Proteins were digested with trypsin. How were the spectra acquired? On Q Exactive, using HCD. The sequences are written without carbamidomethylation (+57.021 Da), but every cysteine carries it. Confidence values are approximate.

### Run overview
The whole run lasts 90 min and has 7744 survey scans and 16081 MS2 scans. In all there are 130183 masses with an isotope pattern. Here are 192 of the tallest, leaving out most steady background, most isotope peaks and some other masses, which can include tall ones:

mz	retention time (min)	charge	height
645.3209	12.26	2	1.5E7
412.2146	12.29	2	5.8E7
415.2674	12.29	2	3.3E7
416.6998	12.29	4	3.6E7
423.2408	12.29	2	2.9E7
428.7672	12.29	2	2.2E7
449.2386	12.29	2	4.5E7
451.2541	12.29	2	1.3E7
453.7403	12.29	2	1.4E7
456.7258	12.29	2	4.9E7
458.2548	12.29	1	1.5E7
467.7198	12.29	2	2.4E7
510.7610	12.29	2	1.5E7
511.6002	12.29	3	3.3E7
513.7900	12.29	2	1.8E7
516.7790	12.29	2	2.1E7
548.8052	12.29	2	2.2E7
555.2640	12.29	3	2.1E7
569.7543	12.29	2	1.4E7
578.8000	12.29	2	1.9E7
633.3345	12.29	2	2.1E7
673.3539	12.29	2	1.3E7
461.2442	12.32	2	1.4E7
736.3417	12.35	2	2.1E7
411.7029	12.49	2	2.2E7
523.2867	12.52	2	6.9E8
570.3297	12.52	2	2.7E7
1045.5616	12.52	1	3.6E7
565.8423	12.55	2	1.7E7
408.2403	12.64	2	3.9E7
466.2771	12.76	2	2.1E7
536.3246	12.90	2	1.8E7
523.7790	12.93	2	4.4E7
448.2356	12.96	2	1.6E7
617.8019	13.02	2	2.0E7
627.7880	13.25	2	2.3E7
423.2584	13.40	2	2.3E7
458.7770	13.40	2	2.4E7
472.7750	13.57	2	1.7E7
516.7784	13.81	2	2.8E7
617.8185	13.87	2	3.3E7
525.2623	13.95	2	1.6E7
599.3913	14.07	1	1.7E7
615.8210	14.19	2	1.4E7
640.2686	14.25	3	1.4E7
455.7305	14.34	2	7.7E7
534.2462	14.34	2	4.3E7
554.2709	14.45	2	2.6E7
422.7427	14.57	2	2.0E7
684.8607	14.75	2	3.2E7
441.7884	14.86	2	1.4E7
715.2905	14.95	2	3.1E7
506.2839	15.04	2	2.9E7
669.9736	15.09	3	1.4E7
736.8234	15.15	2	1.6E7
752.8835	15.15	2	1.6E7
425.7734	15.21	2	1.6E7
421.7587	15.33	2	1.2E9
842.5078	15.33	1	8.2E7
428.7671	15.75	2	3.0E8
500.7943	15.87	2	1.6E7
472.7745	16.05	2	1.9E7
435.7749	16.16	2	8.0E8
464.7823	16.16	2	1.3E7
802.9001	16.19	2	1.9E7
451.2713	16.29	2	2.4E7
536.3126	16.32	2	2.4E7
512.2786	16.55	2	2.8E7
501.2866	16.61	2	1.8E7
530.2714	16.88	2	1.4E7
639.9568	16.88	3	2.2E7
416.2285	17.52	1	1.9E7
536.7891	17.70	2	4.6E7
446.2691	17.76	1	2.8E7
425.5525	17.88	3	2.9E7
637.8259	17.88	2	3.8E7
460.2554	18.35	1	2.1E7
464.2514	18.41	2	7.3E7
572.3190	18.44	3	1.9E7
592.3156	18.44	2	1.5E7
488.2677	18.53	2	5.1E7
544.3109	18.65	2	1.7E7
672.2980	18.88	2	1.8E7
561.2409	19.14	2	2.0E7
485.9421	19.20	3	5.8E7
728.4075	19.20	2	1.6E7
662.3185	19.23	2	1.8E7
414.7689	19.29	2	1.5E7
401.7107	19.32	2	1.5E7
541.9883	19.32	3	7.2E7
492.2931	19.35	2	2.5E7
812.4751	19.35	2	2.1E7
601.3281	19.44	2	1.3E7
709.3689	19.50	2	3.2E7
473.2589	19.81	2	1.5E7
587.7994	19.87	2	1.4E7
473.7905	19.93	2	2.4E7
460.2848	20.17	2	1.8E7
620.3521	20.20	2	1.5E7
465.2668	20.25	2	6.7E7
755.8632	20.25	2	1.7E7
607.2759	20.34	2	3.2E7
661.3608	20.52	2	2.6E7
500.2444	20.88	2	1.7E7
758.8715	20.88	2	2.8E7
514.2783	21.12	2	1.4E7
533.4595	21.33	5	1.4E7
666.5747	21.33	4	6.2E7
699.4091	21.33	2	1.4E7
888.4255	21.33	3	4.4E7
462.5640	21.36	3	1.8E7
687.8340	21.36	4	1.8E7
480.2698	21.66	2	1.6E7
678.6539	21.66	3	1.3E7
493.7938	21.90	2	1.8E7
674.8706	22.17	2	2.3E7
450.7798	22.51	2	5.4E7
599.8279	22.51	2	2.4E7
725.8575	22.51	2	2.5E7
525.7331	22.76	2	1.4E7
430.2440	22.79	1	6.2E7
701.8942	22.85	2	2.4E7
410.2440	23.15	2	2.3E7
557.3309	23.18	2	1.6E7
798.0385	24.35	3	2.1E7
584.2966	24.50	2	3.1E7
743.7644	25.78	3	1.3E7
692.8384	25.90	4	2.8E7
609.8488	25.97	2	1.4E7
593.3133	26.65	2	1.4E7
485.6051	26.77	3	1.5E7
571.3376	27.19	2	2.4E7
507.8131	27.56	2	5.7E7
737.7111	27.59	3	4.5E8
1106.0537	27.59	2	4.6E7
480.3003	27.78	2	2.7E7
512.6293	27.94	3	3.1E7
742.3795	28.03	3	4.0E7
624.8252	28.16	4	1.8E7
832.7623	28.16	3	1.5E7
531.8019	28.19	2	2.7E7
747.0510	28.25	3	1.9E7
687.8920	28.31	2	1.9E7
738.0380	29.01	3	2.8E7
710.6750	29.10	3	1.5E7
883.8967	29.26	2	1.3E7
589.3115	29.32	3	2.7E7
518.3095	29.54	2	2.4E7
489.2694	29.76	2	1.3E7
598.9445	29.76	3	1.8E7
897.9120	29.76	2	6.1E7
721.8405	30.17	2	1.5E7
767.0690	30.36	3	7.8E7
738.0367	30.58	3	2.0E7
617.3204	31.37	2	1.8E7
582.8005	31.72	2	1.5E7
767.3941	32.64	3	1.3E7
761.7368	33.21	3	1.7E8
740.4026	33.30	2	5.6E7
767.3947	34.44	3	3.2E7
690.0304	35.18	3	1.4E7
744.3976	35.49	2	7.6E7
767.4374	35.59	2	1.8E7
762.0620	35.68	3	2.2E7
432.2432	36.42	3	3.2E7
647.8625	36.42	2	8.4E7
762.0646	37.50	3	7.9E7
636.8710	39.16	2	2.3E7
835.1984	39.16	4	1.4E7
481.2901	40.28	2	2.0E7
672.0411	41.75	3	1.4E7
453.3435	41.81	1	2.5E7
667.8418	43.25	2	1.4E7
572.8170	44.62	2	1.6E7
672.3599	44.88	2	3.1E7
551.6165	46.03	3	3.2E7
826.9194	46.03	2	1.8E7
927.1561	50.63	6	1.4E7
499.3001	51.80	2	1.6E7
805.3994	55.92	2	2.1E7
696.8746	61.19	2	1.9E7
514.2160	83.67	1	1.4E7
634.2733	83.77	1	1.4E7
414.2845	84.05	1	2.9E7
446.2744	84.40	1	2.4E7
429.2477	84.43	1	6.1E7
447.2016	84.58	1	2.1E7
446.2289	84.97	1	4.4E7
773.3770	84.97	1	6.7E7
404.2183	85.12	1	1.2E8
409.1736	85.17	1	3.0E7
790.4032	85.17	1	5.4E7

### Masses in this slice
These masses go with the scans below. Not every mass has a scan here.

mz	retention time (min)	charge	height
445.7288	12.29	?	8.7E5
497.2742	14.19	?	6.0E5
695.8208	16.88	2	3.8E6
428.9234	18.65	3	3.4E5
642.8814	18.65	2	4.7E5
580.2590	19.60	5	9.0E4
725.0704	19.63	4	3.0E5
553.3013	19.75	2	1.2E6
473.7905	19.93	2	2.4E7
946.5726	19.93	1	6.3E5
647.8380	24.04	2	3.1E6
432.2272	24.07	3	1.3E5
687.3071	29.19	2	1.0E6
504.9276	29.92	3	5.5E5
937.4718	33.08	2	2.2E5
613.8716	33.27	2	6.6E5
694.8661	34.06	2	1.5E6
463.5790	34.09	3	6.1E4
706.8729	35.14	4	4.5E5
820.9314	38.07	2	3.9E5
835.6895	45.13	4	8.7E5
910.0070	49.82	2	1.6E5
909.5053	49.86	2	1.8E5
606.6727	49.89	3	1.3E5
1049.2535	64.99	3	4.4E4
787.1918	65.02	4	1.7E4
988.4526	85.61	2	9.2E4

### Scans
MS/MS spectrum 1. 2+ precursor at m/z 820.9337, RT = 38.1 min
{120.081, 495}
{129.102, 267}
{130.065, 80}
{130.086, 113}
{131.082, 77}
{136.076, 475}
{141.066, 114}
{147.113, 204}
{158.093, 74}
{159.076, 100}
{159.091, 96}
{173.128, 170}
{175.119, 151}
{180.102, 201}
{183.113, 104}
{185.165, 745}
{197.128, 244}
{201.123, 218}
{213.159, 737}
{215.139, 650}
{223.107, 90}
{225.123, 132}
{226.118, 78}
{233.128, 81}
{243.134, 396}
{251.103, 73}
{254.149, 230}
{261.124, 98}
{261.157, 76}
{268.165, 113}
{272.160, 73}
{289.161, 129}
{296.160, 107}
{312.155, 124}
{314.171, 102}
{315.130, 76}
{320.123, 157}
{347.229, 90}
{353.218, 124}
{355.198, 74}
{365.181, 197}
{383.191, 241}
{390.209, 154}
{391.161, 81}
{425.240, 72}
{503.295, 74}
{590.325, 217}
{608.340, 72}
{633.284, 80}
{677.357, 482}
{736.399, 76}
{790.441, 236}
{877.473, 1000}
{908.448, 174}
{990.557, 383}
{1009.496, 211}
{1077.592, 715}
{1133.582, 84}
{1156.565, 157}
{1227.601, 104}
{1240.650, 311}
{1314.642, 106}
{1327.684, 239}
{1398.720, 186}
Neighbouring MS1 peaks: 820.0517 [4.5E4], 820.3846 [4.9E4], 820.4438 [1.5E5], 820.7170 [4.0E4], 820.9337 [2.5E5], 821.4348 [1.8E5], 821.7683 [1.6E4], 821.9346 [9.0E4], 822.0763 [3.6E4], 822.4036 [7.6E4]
First choice: ELASYSISLSSLTGGR, 99%
Assignments:
  131.082 int AS-28
  136.076 immonium Y
  141.066 int AS-18
  158.093 y1-17
  159.076 int AS
  173.128 int SI-28
  175.119 y1
  183.113 int SI-18
  201.123 int SI
  215.139 a2
  223.107 int SY-28
  225.123 b2-18
  243.134 b2
  251.103 int SY
  254.149 int LAS-18
  272.160 int LAS
  289.161 y3
  296.160 b3-18
  314.171 b3
  383.191 b4-18
  390.209 y4
  503.295 y5
  590.325 y6
  633.284 b6-18
  677.357 y7
  790.441 y8
  877.473 y9
  990.557 y10
  1077.592 y11
  1240.650 y12
  1327.684 y13
  1398.720 y14

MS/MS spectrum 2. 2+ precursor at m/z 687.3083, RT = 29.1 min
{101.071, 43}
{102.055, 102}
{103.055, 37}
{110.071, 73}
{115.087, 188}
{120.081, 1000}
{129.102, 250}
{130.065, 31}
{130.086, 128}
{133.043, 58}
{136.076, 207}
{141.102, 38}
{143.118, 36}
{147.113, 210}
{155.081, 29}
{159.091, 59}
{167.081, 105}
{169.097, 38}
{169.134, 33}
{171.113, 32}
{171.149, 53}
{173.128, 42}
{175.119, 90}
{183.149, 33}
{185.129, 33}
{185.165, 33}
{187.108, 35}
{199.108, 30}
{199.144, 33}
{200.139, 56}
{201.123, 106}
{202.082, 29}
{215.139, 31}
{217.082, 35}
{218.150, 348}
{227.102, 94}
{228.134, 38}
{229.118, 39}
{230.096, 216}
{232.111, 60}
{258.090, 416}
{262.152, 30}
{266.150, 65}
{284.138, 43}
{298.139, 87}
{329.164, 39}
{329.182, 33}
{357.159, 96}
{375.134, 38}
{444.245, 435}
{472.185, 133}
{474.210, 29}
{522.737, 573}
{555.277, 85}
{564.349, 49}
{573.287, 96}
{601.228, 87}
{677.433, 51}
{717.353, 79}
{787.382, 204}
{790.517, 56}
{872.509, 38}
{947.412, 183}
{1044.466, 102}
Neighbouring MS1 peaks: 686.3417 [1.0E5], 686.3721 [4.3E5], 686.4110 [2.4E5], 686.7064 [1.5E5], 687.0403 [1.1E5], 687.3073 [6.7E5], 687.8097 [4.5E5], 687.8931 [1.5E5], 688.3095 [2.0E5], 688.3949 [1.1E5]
First choice: (-17.03)-QAFPCVDEPEAK, 99%
Assignments:
  101.071 immonium Q
  102.055 immonium E
  120.081 immonium F
  129.102 y1-18
  130.086 y1-17
  133.043 immonium C(cam)
  147.113 y1
  155.081 a2
  199.108 int EP-28
  200.139 y2-18
  201.123 y2-17
  218.150 y2
  227.102 int EP
  230.096 int PC-28
  258.090 int PC
  298.139 int PEA
  329.182 y3-18
  357.159 int PCV
  375.134 int CVD
  444.245 y4
  472.185 int PCVD
  474.210 y8(2+)
  522.737 y9(2+)
  555.277 y5-18
  573.287 y5
  601.228 int PCVDE
  787.382 y7
  947.412 y8
  1044.466 y9

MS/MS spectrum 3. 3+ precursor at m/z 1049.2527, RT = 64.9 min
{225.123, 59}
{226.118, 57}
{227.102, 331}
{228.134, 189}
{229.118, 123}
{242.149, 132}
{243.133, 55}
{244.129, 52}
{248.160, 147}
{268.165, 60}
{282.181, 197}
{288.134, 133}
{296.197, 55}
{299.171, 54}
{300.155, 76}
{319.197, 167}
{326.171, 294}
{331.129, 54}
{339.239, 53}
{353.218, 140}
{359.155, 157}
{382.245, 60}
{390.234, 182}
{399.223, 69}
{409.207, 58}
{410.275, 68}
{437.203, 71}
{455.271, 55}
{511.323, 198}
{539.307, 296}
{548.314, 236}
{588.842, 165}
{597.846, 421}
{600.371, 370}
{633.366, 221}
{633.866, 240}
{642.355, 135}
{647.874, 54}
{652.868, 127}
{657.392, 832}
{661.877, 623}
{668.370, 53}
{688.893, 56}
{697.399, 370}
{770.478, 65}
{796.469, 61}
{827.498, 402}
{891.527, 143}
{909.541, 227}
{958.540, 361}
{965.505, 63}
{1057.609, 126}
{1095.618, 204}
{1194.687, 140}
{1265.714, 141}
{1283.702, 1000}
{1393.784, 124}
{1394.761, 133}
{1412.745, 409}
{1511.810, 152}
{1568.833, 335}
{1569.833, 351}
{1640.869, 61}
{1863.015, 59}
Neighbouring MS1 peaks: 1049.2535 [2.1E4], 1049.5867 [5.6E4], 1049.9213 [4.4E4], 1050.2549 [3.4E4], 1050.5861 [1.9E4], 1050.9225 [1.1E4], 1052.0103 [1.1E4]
First choice: ELGVKPLATWVAGALAGVEPEVMGLGPIAATK, 99%
Assignments:
  225.123 b2-18
  226.118 int AAT-18
  227.102 int EP
  228.134 int VAG
  229.118 int VE
  242.149 int GAL
  243.133 b2
  244.129 int AAT
  248.160 y2
  268.165 int LGP
  282.181 int PLA
  288.134 int TW
  299.171 int VAGA
  300.155 b3
  319.197 y3
  326.171 int VEP
  339.239 int KPL
  353.218 int PIAA
  382.245 int GVKP
  390.234 y4
  399.223 b4
  410.275 int KPLA
  455.271 b9(2+)
  539.307 b10-18(2+)
  548.314 b10(2+)
  588.842 b11-18(2+)
  597.846 b11(2+)
  600.371 y6
  633.366 b12(2+)
  633.866 b12(2+) iso1
  642.355 y13(2+)
  652.868 b13-18(2+)
  657.392 y7
  661.877 b13(2+)
  697.399 b14(2+)
  770.478 y8
  827.498 y9
  891.527 b9-18
  909.541 b9
  958.540 y10
  1057.609 y11
  1095.618 b10
  1194.687 b11
  1265.714 b12
  1283.702 y13
  1393.784 b14
  1412.745 y14
  1511.810 y15
  1568.833 y16
  1569.833 y16 iso1

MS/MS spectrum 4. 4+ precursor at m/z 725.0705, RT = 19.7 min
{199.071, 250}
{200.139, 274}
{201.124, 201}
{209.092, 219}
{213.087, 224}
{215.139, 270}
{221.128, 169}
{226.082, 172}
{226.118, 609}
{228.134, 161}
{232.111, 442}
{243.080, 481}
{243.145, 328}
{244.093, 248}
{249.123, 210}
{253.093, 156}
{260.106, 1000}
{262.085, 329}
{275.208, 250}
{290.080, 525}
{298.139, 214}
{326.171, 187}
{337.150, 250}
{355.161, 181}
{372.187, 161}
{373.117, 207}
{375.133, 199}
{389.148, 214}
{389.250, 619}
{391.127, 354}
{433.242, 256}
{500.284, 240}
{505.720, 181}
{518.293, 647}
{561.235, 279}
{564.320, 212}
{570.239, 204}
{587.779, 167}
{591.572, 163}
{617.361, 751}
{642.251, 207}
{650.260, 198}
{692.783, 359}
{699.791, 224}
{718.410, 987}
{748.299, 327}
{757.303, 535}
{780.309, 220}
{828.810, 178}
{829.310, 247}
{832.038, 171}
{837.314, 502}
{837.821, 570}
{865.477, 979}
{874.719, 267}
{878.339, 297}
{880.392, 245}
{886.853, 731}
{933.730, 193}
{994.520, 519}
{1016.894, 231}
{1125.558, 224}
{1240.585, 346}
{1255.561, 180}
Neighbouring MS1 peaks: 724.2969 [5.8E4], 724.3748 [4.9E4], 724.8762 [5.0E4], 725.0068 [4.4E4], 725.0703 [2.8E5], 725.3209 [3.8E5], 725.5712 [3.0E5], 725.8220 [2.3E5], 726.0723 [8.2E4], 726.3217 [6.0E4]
First choice: VCETLENHYHDMQDMEFTVENKK, 99%
Assignments:
  201.124 int TV
  215.139 int TL
  221.128 int FT-28
  226.082 int EN-18
  232.111 a2
  243.145 int NK
  244.093 int EN
  249.123 int FT
  253.093 int HD
  260.106 b2
  262.085 int CE-28
  275.208 y2
  290.080 int CE
  372.187 int ENK
  373.117 int CET-18
  375.133 int DMQ
  389.148 b3
  389.250 y3
  391.127 int CET
  433.242 y7(2+)
  500.284 y4-18
  518.293 y4
  591.572 b14(3+)
  617.361 y5
  699.791 b11(2+)
  718.410 y6
  865.477 y7
  878.339 b14-17(2+)
  886.853 b14(2+)
  994.520 y8
  1016.894 b16(2+)
  1125.558 y9
  1240.585 y10

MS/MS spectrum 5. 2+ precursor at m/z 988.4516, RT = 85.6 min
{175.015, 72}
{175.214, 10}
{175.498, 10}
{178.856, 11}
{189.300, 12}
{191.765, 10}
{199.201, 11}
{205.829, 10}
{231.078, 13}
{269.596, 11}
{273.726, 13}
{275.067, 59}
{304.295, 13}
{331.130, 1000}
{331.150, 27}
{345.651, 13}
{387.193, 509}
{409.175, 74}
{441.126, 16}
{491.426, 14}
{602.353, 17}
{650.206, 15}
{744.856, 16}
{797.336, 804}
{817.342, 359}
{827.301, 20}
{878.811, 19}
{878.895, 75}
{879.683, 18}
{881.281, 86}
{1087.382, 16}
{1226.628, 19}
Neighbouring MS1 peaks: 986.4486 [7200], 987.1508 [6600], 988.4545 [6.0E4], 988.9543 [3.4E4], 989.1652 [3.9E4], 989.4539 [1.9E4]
First choice: not identified

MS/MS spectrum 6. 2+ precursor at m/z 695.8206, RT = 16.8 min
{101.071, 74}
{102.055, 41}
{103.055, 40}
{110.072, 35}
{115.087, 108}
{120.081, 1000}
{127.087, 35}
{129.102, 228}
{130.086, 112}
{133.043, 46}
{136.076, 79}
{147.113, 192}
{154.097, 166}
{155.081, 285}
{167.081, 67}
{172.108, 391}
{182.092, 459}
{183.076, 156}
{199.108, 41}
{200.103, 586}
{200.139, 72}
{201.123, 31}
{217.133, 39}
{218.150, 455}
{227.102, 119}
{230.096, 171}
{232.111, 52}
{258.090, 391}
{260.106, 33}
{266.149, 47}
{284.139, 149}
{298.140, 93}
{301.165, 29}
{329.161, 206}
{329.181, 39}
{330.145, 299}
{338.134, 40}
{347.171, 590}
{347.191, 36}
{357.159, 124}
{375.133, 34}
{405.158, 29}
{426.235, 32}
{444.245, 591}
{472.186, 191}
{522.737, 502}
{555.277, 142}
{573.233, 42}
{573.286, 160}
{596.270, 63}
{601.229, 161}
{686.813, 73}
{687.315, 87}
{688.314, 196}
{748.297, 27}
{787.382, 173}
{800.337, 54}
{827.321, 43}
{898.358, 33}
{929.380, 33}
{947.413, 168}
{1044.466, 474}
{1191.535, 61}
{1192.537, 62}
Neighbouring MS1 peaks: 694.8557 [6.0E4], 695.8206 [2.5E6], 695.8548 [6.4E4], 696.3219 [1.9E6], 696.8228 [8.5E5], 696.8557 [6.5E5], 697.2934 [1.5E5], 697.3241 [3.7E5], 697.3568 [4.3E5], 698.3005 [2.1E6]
Compared with scan 2, this peptide measures about 17.02 Da heavier. Recurring here: that scan's y1, y2, y4, y5, y7, y8 and y9(2+).
First choice: QAFPCVDEPEAK, 99%
Assignments:
  101.071 a1
  102.055 immonium E
  120.081 immonium F
  129.102 y1-18
  130.086 y1-17
  133.043 immonium C(cam)
  147.113 y1
  172.108 a2
  182.092 b2-18
  183.076 b2-17
  199.108 int EP-28
  200.103 b2
  200.139 y2-18
  201.123 y2-17
  218.150 y2
  227.102 int EP
  230.096 int PC-28
  232.111 int CV-28
  258.090 int PC
  260.106 int CV
  298.140 int PEA
  329.161 b3-18
  329.181 y3-18
  330.145 b3-17
  347.171 b3
  347.191 y3
  357.159 int PCV
  375.133 int CVD
  405.158 int FPC
  426.235 y4-18
  444.245 y4
  472.186 int PCVD
  522.737 y9(2+)
  555.277 y5-18
  573.286 y5
  596.270 y10(2+)
  601.229 int PCVDE
  686.813 p-18(2+)
  687.315 p-18(2+) iso1
  688.314 y6
  787.382 y7
  800.337 b7-18
  929.380 b8-18
  947.413 y8
  1191.535 y10
  1192.537 y10 iso1

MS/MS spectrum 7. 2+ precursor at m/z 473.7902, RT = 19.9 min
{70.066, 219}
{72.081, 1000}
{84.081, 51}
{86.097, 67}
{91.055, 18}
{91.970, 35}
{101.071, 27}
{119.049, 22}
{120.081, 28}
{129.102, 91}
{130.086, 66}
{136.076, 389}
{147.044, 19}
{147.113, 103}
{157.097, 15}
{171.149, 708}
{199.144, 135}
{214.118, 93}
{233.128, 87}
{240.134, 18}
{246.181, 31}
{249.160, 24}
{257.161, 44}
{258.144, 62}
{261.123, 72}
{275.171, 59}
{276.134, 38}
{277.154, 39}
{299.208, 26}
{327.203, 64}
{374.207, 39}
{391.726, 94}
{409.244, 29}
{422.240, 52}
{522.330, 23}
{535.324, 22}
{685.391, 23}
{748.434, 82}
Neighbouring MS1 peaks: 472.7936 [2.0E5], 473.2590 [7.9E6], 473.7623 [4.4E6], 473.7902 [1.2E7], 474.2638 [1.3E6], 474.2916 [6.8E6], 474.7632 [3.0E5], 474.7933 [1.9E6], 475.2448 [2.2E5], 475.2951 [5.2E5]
First choice: VVGGVLFQK, 99%
Assignments:
  72.081 immonium V
  84.081 immonium K-17
  86.097 immonium L/I
  101.071 immonium Q
  120.081 immonium F
  129.102 y1-18
  130.086 y1-17
  147.113 y1
  157.097 int VG
  171.149 a2
  199.144 b2
  214.118 int VGG
  257.161 y2-18
  258.144 y2-17
  275.171 y2
  276.134 int FQ
  327.203 int GGVL
  422.240 y3
  535.324 y4
  748.434 y7

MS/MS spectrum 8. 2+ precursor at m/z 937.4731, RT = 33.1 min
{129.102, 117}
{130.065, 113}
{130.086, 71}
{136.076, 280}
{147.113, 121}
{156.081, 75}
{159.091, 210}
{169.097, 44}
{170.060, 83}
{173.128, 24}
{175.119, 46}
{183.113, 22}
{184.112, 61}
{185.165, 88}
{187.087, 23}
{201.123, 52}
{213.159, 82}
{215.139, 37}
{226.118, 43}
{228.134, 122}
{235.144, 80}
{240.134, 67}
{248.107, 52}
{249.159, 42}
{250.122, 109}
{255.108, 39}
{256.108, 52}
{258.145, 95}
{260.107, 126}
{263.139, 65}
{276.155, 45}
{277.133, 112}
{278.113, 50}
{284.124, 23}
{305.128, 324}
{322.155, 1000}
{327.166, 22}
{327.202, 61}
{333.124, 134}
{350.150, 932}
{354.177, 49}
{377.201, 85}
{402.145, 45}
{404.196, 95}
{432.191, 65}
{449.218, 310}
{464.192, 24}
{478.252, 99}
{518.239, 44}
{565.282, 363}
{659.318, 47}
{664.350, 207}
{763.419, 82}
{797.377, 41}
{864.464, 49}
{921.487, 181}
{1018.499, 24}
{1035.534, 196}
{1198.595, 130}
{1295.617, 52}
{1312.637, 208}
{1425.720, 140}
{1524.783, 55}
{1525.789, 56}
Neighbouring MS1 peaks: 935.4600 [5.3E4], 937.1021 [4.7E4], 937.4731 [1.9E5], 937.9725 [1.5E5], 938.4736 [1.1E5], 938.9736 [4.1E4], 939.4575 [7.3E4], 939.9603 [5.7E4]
First choice: unknown

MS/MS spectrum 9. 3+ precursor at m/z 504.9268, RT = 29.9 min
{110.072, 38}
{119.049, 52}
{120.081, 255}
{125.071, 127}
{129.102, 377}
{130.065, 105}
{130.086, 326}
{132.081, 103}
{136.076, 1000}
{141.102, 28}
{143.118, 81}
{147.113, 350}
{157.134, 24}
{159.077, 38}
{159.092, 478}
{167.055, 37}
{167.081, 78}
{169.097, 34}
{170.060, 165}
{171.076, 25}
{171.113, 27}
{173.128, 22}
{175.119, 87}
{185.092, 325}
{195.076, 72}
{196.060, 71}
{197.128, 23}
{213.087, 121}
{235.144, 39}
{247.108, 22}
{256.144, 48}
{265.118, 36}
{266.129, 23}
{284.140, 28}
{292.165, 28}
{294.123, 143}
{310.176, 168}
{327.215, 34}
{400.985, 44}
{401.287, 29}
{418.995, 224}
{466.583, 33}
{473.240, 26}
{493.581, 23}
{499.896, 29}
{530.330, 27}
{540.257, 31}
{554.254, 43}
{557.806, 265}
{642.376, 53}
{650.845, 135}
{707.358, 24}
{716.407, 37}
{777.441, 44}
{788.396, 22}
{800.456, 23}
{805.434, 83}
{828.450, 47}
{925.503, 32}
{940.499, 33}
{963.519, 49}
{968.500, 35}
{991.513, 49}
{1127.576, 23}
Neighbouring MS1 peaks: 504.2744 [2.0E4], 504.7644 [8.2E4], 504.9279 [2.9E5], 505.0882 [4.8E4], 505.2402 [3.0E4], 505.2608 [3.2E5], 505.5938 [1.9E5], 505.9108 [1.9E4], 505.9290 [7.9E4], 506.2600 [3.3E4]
First choice: DPWGIRPAFYYK, 99%
Assignments:
  120.081 immonium F
  129.102 y1-18
  130.086 y1-17
  136.076 immonium Y
  141.102 int PA-28
  143.118 int GI-28
  147.113 y1
  159.092 immonium W
  169.097 int PA
  171.113 int GI
  185.092 a2
  195.076 b2-18
  213.087 b2
  256.144 int PW-28
  284.140 int PW
  292.165 y2-18
  310.176 y2
  327.215 int GIR
  466.583 y11(3+)
  473.240 y3
  557.806 y9(2+)
  650.845 y10(2+)
  707.358 b6-18
  788.396 y6

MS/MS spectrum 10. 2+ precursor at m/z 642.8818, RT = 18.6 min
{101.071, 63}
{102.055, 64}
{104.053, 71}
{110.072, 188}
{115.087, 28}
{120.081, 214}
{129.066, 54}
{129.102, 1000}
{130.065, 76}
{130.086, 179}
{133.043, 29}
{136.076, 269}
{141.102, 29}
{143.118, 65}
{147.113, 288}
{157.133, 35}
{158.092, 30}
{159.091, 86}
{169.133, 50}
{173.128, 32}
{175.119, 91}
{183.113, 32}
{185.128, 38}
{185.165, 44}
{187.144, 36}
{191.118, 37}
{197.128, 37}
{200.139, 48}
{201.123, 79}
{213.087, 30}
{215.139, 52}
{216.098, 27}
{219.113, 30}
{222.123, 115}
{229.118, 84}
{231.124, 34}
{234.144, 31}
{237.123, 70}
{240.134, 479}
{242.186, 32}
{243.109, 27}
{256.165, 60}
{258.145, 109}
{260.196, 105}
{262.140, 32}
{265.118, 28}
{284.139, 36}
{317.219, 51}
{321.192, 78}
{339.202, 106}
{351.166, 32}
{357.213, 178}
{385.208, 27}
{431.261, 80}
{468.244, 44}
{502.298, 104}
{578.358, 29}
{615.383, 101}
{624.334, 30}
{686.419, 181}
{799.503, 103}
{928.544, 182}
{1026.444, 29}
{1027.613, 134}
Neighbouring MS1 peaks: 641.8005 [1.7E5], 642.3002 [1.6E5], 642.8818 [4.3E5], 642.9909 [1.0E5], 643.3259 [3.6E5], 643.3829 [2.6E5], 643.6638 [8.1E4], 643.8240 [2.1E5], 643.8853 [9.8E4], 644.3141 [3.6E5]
First choice: EKVELALANGLK, 99%
Assignments:
  102.055 a1
  129.102 y1-18
  130.086 y1-17
  147.113 y1
  157.133 int LA-28
  185.128 int LA
  201.123 int VE-28
  229.118 int VE
  240.134 b2-18
  242.186 y2-18
  243.109 int ANG
  256.165 int ALA
  258.145 b2
  260.196 y2
  317.219 y3
  339.202 b3-18
  357.213 b3
  431.261 y4
  468.244 b4-18
  502.298 y5
  578.358 y11(2+)
  615.383 y6
  686.419 y7
  799.503 y8
  928.544 y9
  1027.613 y10

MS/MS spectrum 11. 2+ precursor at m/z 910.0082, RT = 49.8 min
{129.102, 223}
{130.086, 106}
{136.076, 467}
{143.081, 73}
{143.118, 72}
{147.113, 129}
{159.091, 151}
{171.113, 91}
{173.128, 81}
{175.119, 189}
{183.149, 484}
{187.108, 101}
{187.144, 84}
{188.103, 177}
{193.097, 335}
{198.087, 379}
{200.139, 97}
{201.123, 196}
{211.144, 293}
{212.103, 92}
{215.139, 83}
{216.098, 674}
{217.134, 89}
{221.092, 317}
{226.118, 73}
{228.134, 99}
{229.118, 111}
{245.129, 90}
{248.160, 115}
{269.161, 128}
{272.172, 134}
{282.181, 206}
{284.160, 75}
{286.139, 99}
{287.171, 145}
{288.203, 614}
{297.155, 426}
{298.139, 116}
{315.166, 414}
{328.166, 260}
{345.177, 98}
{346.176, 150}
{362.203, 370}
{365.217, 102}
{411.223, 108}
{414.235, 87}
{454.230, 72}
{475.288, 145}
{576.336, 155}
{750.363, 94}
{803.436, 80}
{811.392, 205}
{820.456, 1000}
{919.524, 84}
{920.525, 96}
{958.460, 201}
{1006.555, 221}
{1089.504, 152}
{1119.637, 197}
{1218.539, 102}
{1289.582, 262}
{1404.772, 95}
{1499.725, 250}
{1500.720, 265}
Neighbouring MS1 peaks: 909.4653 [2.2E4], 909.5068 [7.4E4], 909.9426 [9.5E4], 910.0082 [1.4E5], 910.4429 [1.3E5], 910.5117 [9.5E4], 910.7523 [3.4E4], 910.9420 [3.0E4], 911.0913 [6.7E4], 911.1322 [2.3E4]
First choice: NTVVDGILSVPFTINTK selected as M+1, 99%
Assignments:
  129.102 y1-18
  130.086 y1-17
  143.118 int GI-28
  147.113 y1
  171.113 int GI
  173.128 int TV-28
  187.108 int SV
  187.144 int TI-28
  188.103 a2
  198.087 b2-18
  200.139 int IN-28
  201.123 int TV
  215.139 int TI
  216.098 b2
  217.134 int PF-28
  228.134 int IN
  245.129 int PF
  248.160 y2
  284.160 int SVP
  286.139 int DGI
  287.171 a3
  297.155 b3-18
  298.139 b3-17
  315.166 b3
  328.166 int PFT-18
  345.177 y3-17
  346.176 int PFT
  362.203 y3
  414.235 b4
  475.288 y4
  576.336 y5
  803.436 y7-17
  820.456 y7
  919.524 y8
  920.525 y8 iso1
  1006.555 y9
  1119.637 y10
  1404.772 y13

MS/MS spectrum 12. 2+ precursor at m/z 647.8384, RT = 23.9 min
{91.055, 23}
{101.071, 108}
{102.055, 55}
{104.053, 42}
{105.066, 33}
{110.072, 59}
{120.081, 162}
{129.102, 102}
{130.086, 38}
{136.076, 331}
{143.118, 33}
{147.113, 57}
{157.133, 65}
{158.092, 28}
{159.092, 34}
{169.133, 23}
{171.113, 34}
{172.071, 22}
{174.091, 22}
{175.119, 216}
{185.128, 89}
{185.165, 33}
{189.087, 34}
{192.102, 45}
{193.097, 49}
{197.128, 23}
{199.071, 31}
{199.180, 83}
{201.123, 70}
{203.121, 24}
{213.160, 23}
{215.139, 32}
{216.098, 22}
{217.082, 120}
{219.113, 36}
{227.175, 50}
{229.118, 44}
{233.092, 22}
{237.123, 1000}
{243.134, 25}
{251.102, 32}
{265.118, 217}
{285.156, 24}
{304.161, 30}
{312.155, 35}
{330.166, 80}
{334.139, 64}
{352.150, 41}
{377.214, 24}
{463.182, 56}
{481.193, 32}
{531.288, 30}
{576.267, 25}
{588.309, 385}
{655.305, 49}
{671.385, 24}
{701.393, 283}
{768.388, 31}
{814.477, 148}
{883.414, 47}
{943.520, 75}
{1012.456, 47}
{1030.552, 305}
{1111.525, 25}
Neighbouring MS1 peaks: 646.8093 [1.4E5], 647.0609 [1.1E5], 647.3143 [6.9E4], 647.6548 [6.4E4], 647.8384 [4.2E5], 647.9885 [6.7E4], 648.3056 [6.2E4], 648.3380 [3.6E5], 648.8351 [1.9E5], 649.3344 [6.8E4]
First choice: TYSELIGNIER, 99%
Assignments:
  102.055 immonium E
  136.076 immonium Y
  143.118 int IG-28
  158.092 y1-17
  171.113 int IG
  172.071 int GN
  175.119 y1
  189.087 int SE-28
  199.071 int SE-18
  199.180 int LI-28
  215.139 int EL-28
  217.082 int SE
  227.175 int LI
  233.092 int YS-18
  237.123 a2
  243.134 int EL
  251.102 int YS
  265.118 b2
  285.156 int IGN
  304.161 y2
  312.155 int SEL-18
  330.166 int SEL
  334.139 b3-18
  352.150 b3
  463.182 b4-18
  481.193 b4
  531.288 y4
  576.267 b5-18
  588.309 y5
  701.393 y6
  814.477 y7
  943.520 y8
  1030.552 y9

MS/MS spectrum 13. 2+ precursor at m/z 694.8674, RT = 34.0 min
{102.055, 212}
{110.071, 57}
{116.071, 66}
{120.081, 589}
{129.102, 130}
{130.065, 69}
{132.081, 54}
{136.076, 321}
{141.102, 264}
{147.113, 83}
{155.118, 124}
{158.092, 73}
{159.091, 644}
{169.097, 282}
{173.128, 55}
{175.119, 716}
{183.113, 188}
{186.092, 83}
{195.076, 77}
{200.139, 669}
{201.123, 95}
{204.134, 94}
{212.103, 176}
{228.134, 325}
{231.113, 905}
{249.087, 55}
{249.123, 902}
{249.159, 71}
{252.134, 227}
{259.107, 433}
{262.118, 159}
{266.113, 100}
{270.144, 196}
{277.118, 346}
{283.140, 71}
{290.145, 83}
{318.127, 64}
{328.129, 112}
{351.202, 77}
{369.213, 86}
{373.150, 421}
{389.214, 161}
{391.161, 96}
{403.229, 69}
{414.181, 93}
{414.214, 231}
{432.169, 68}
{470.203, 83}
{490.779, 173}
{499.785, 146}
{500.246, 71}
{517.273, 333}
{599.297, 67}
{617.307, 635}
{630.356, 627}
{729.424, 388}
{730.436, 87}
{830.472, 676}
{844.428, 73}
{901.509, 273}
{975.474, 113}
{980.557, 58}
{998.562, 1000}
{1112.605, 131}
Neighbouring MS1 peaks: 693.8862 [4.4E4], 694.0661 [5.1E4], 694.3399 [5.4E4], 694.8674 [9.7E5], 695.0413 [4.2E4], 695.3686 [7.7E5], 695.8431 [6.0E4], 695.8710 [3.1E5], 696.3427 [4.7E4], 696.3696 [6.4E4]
First choice: EFNPATVINLDR, 90%
Assignments:
  102.055 a1
  120.081 immonium F
  141.102 int PA-28
  158.092 y1-17
  169.097 int PA
  173.128 int TV-28
  175.119 y1
  183.113 int TV-18
  200.139 int IN-28
  201.123 int TV
  212.103 int NP
  228.134 int IN
  249.123 a2
  252.134 int PAT-18
  259.107 b2-18
  262.118 int FN
  270.144 int PAT
  277.118 b2
  283.140 int NPA
  290.145 y2
  369.213 int PATV
  373.150 b3-18
  391.161 b3
  403.229 y3
  470.203 b4-18
  490.779 y9-18(2+)
  499.785 y9(2+)
  500.246 y4-17
  517.273 y4
  630.356 y5
  729.424 y6
  830.472 y7
  901.509 y8
  980.557 y9-18
  998.562 y9
  1112.605 y10

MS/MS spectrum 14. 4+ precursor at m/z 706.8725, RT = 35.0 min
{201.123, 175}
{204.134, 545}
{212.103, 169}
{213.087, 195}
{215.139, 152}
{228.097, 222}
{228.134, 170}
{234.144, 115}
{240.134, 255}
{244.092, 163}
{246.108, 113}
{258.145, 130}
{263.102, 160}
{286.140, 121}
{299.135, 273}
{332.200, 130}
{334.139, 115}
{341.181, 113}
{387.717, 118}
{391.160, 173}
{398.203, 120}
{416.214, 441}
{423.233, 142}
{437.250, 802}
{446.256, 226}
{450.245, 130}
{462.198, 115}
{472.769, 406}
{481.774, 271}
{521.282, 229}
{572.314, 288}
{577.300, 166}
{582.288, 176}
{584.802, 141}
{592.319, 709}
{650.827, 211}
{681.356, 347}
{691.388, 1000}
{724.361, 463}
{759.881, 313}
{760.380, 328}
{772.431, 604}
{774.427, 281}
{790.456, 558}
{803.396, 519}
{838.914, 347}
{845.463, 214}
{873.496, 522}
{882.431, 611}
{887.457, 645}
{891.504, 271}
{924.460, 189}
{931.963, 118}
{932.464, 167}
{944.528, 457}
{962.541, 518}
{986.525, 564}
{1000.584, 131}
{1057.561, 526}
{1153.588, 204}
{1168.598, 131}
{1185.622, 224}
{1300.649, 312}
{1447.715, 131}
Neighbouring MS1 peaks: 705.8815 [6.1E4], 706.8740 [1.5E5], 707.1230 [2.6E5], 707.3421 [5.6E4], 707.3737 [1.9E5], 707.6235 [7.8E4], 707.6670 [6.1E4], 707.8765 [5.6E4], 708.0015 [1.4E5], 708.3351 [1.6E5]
First choice: no reliable match

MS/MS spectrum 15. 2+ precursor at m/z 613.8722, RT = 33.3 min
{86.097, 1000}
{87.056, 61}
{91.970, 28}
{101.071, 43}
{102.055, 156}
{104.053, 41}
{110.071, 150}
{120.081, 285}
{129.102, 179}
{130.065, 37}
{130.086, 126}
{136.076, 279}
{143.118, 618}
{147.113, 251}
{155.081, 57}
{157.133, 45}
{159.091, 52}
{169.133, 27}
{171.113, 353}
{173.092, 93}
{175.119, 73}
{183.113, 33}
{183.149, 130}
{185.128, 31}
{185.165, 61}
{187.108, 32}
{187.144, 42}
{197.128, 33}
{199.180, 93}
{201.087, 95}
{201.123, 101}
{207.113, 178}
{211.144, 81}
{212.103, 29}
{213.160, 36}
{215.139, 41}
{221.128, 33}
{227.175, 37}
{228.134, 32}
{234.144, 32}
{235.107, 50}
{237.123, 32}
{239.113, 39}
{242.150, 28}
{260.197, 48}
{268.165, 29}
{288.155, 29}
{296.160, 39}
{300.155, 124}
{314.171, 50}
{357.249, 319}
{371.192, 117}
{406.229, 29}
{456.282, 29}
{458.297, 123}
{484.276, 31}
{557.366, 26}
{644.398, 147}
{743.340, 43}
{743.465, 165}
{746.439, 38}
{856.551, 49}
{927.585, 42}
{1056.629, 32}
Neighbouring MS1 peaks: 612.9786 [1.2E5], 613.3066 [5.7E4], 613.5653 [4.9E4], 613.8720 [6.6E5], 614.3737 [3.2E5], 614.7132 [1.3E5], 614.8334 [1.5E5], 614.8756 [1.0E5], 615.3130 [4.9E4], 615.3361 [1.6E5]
First choice: GIEALVSVTPIK, 99%
Assignments:
  86.097 immonium L/I
  102.055 immonium E
  129.102 y1-18
  130.086 y1-17
  143.118 a2
  147.113 y1
  157.133 int AL-28
  171.113 b2
  173.092 int EA-28
  183.113 int VT-18
  183.149 int PI-28
  185.128 int AL
  185.165 int LV-28
  187.108 int VS
  201.087 int EA
  201.123 int VT
  211.144 int PI
  213.160 int LV
  260.197 y2
  288.155 int SVT
  296.160 int IEA-18
  300.155 b3
  314.171 int IEA
  357.249 y3
  371.192 b4
  456.282 a5
  458.297 y4
  484.276 b5
  557.366 y5
  644.398 y6
  743.465 y7
  856.551 y8
  927.585 y9
  1056.629 y10

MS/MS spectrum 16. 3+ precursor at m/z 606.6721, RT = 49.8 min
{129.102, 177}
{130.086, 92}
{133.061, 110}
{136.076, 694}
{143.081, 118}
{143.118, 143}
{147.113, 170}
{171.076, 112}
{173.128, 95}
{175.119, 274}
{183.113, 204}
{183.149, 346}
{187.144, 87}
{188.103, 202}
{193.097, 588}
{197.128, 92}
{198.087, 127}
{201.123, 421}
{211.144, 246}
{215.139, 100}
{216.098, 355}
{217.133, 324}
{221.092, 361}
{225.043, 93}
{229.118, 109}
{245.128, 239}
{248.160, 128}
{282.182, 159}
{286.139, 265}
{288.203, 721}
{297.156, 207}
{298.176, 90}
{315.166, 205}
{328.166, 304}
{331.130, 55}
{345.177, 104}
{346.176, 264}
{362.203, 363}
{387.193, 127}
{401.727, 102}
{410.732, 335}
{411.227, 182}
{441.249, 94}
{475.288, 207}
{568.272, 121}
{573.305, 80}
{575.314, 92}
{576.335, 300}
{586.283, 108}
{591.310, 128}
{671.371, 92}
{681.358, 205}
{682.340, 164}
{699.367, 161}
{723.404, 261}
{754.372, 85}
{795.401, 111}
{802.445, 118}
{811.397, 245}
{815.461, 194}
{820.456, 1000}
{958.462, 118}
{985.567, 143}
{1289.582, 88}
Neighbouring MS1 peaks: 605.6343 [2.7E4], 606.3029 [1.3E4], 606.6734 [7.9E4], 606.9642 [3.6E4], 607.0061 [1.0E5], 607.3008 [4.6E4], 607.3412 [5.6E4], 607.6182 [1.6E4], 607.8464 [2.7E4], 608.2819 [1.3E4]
First choice: NTVVDGILSVPFTINTK, 99%
Assignments:
  129.102 y1-18
  130.086 y1-17
  147.113 y1
  188.103 a2
  198.087 b2-18
  216.098 b2
  248.160 y2
  286.139 int DGI
  297.156 b3-18
  315.166 b3
  328.166 int PFT-18
  345.177 y3-17
  346.176 int PFT
  362.203 y3
  401.727 y7-18(2+)
  410.732 y7(2+)
  475.288 y4
  568.272 b6-18
  573.305 int PFTIN
  576.335 y5
  586.283 b6
  671.371 a7
  681.358 b7-18
  682.340 b7-17
  699.367 b7
  723.404 y6
  802.445 y7-18
  820.456 y7

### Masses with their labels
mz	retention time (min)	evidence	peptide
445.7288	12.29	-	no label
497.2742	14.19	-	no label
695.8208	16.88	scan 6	QAFPCVDEPEAK
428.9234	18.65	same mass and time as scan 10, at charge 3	EKVELALANGLK
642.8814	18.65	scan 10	EKVELALANGLK
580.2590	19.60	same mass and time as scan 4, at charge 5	VCETLENHYHDMQDMEFTVENKK
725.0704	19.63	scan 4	VCETLENHYHDMQDMEFTVENKK
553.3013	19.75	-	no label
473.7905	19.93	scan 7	VVGGVLFQK
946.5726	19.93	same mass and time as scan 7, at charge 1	VVGGVLFQK
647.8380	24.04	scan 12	TYSELIGNIER
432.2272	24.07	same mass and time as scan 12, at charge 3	TYSELIGNIER
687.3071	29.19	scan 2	(-17.03)-QAFPCVDEPEAK
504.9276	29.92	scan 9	DPWGIRPAFYYK
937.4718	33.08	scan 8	no label
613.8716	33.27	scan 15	GIEALVSVTPIK
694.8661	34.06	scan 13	EFNPATVINLDR
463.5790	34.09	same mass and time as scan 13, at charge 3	EFNPATVINLDR
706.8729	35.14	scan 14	no label
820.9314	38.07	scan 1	ELASYSISLSSLTGGR
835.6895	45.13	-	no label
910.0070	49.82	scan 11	NTVVDGILSVPFTINTK selected as M+1
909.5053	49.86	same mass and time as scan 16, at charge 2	NTVVDGILSVPFTINTK
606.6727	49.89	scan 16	NTVVDGILSVPFTINTK
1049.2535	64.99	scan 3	ELGVKPLATWVAGALAGVEPEVMGLGPIAATK
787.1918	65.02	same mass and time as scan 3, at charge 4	ELGVKPLATWVAGALAGVEPEVMGLGPIAATK
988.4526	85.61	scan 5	no label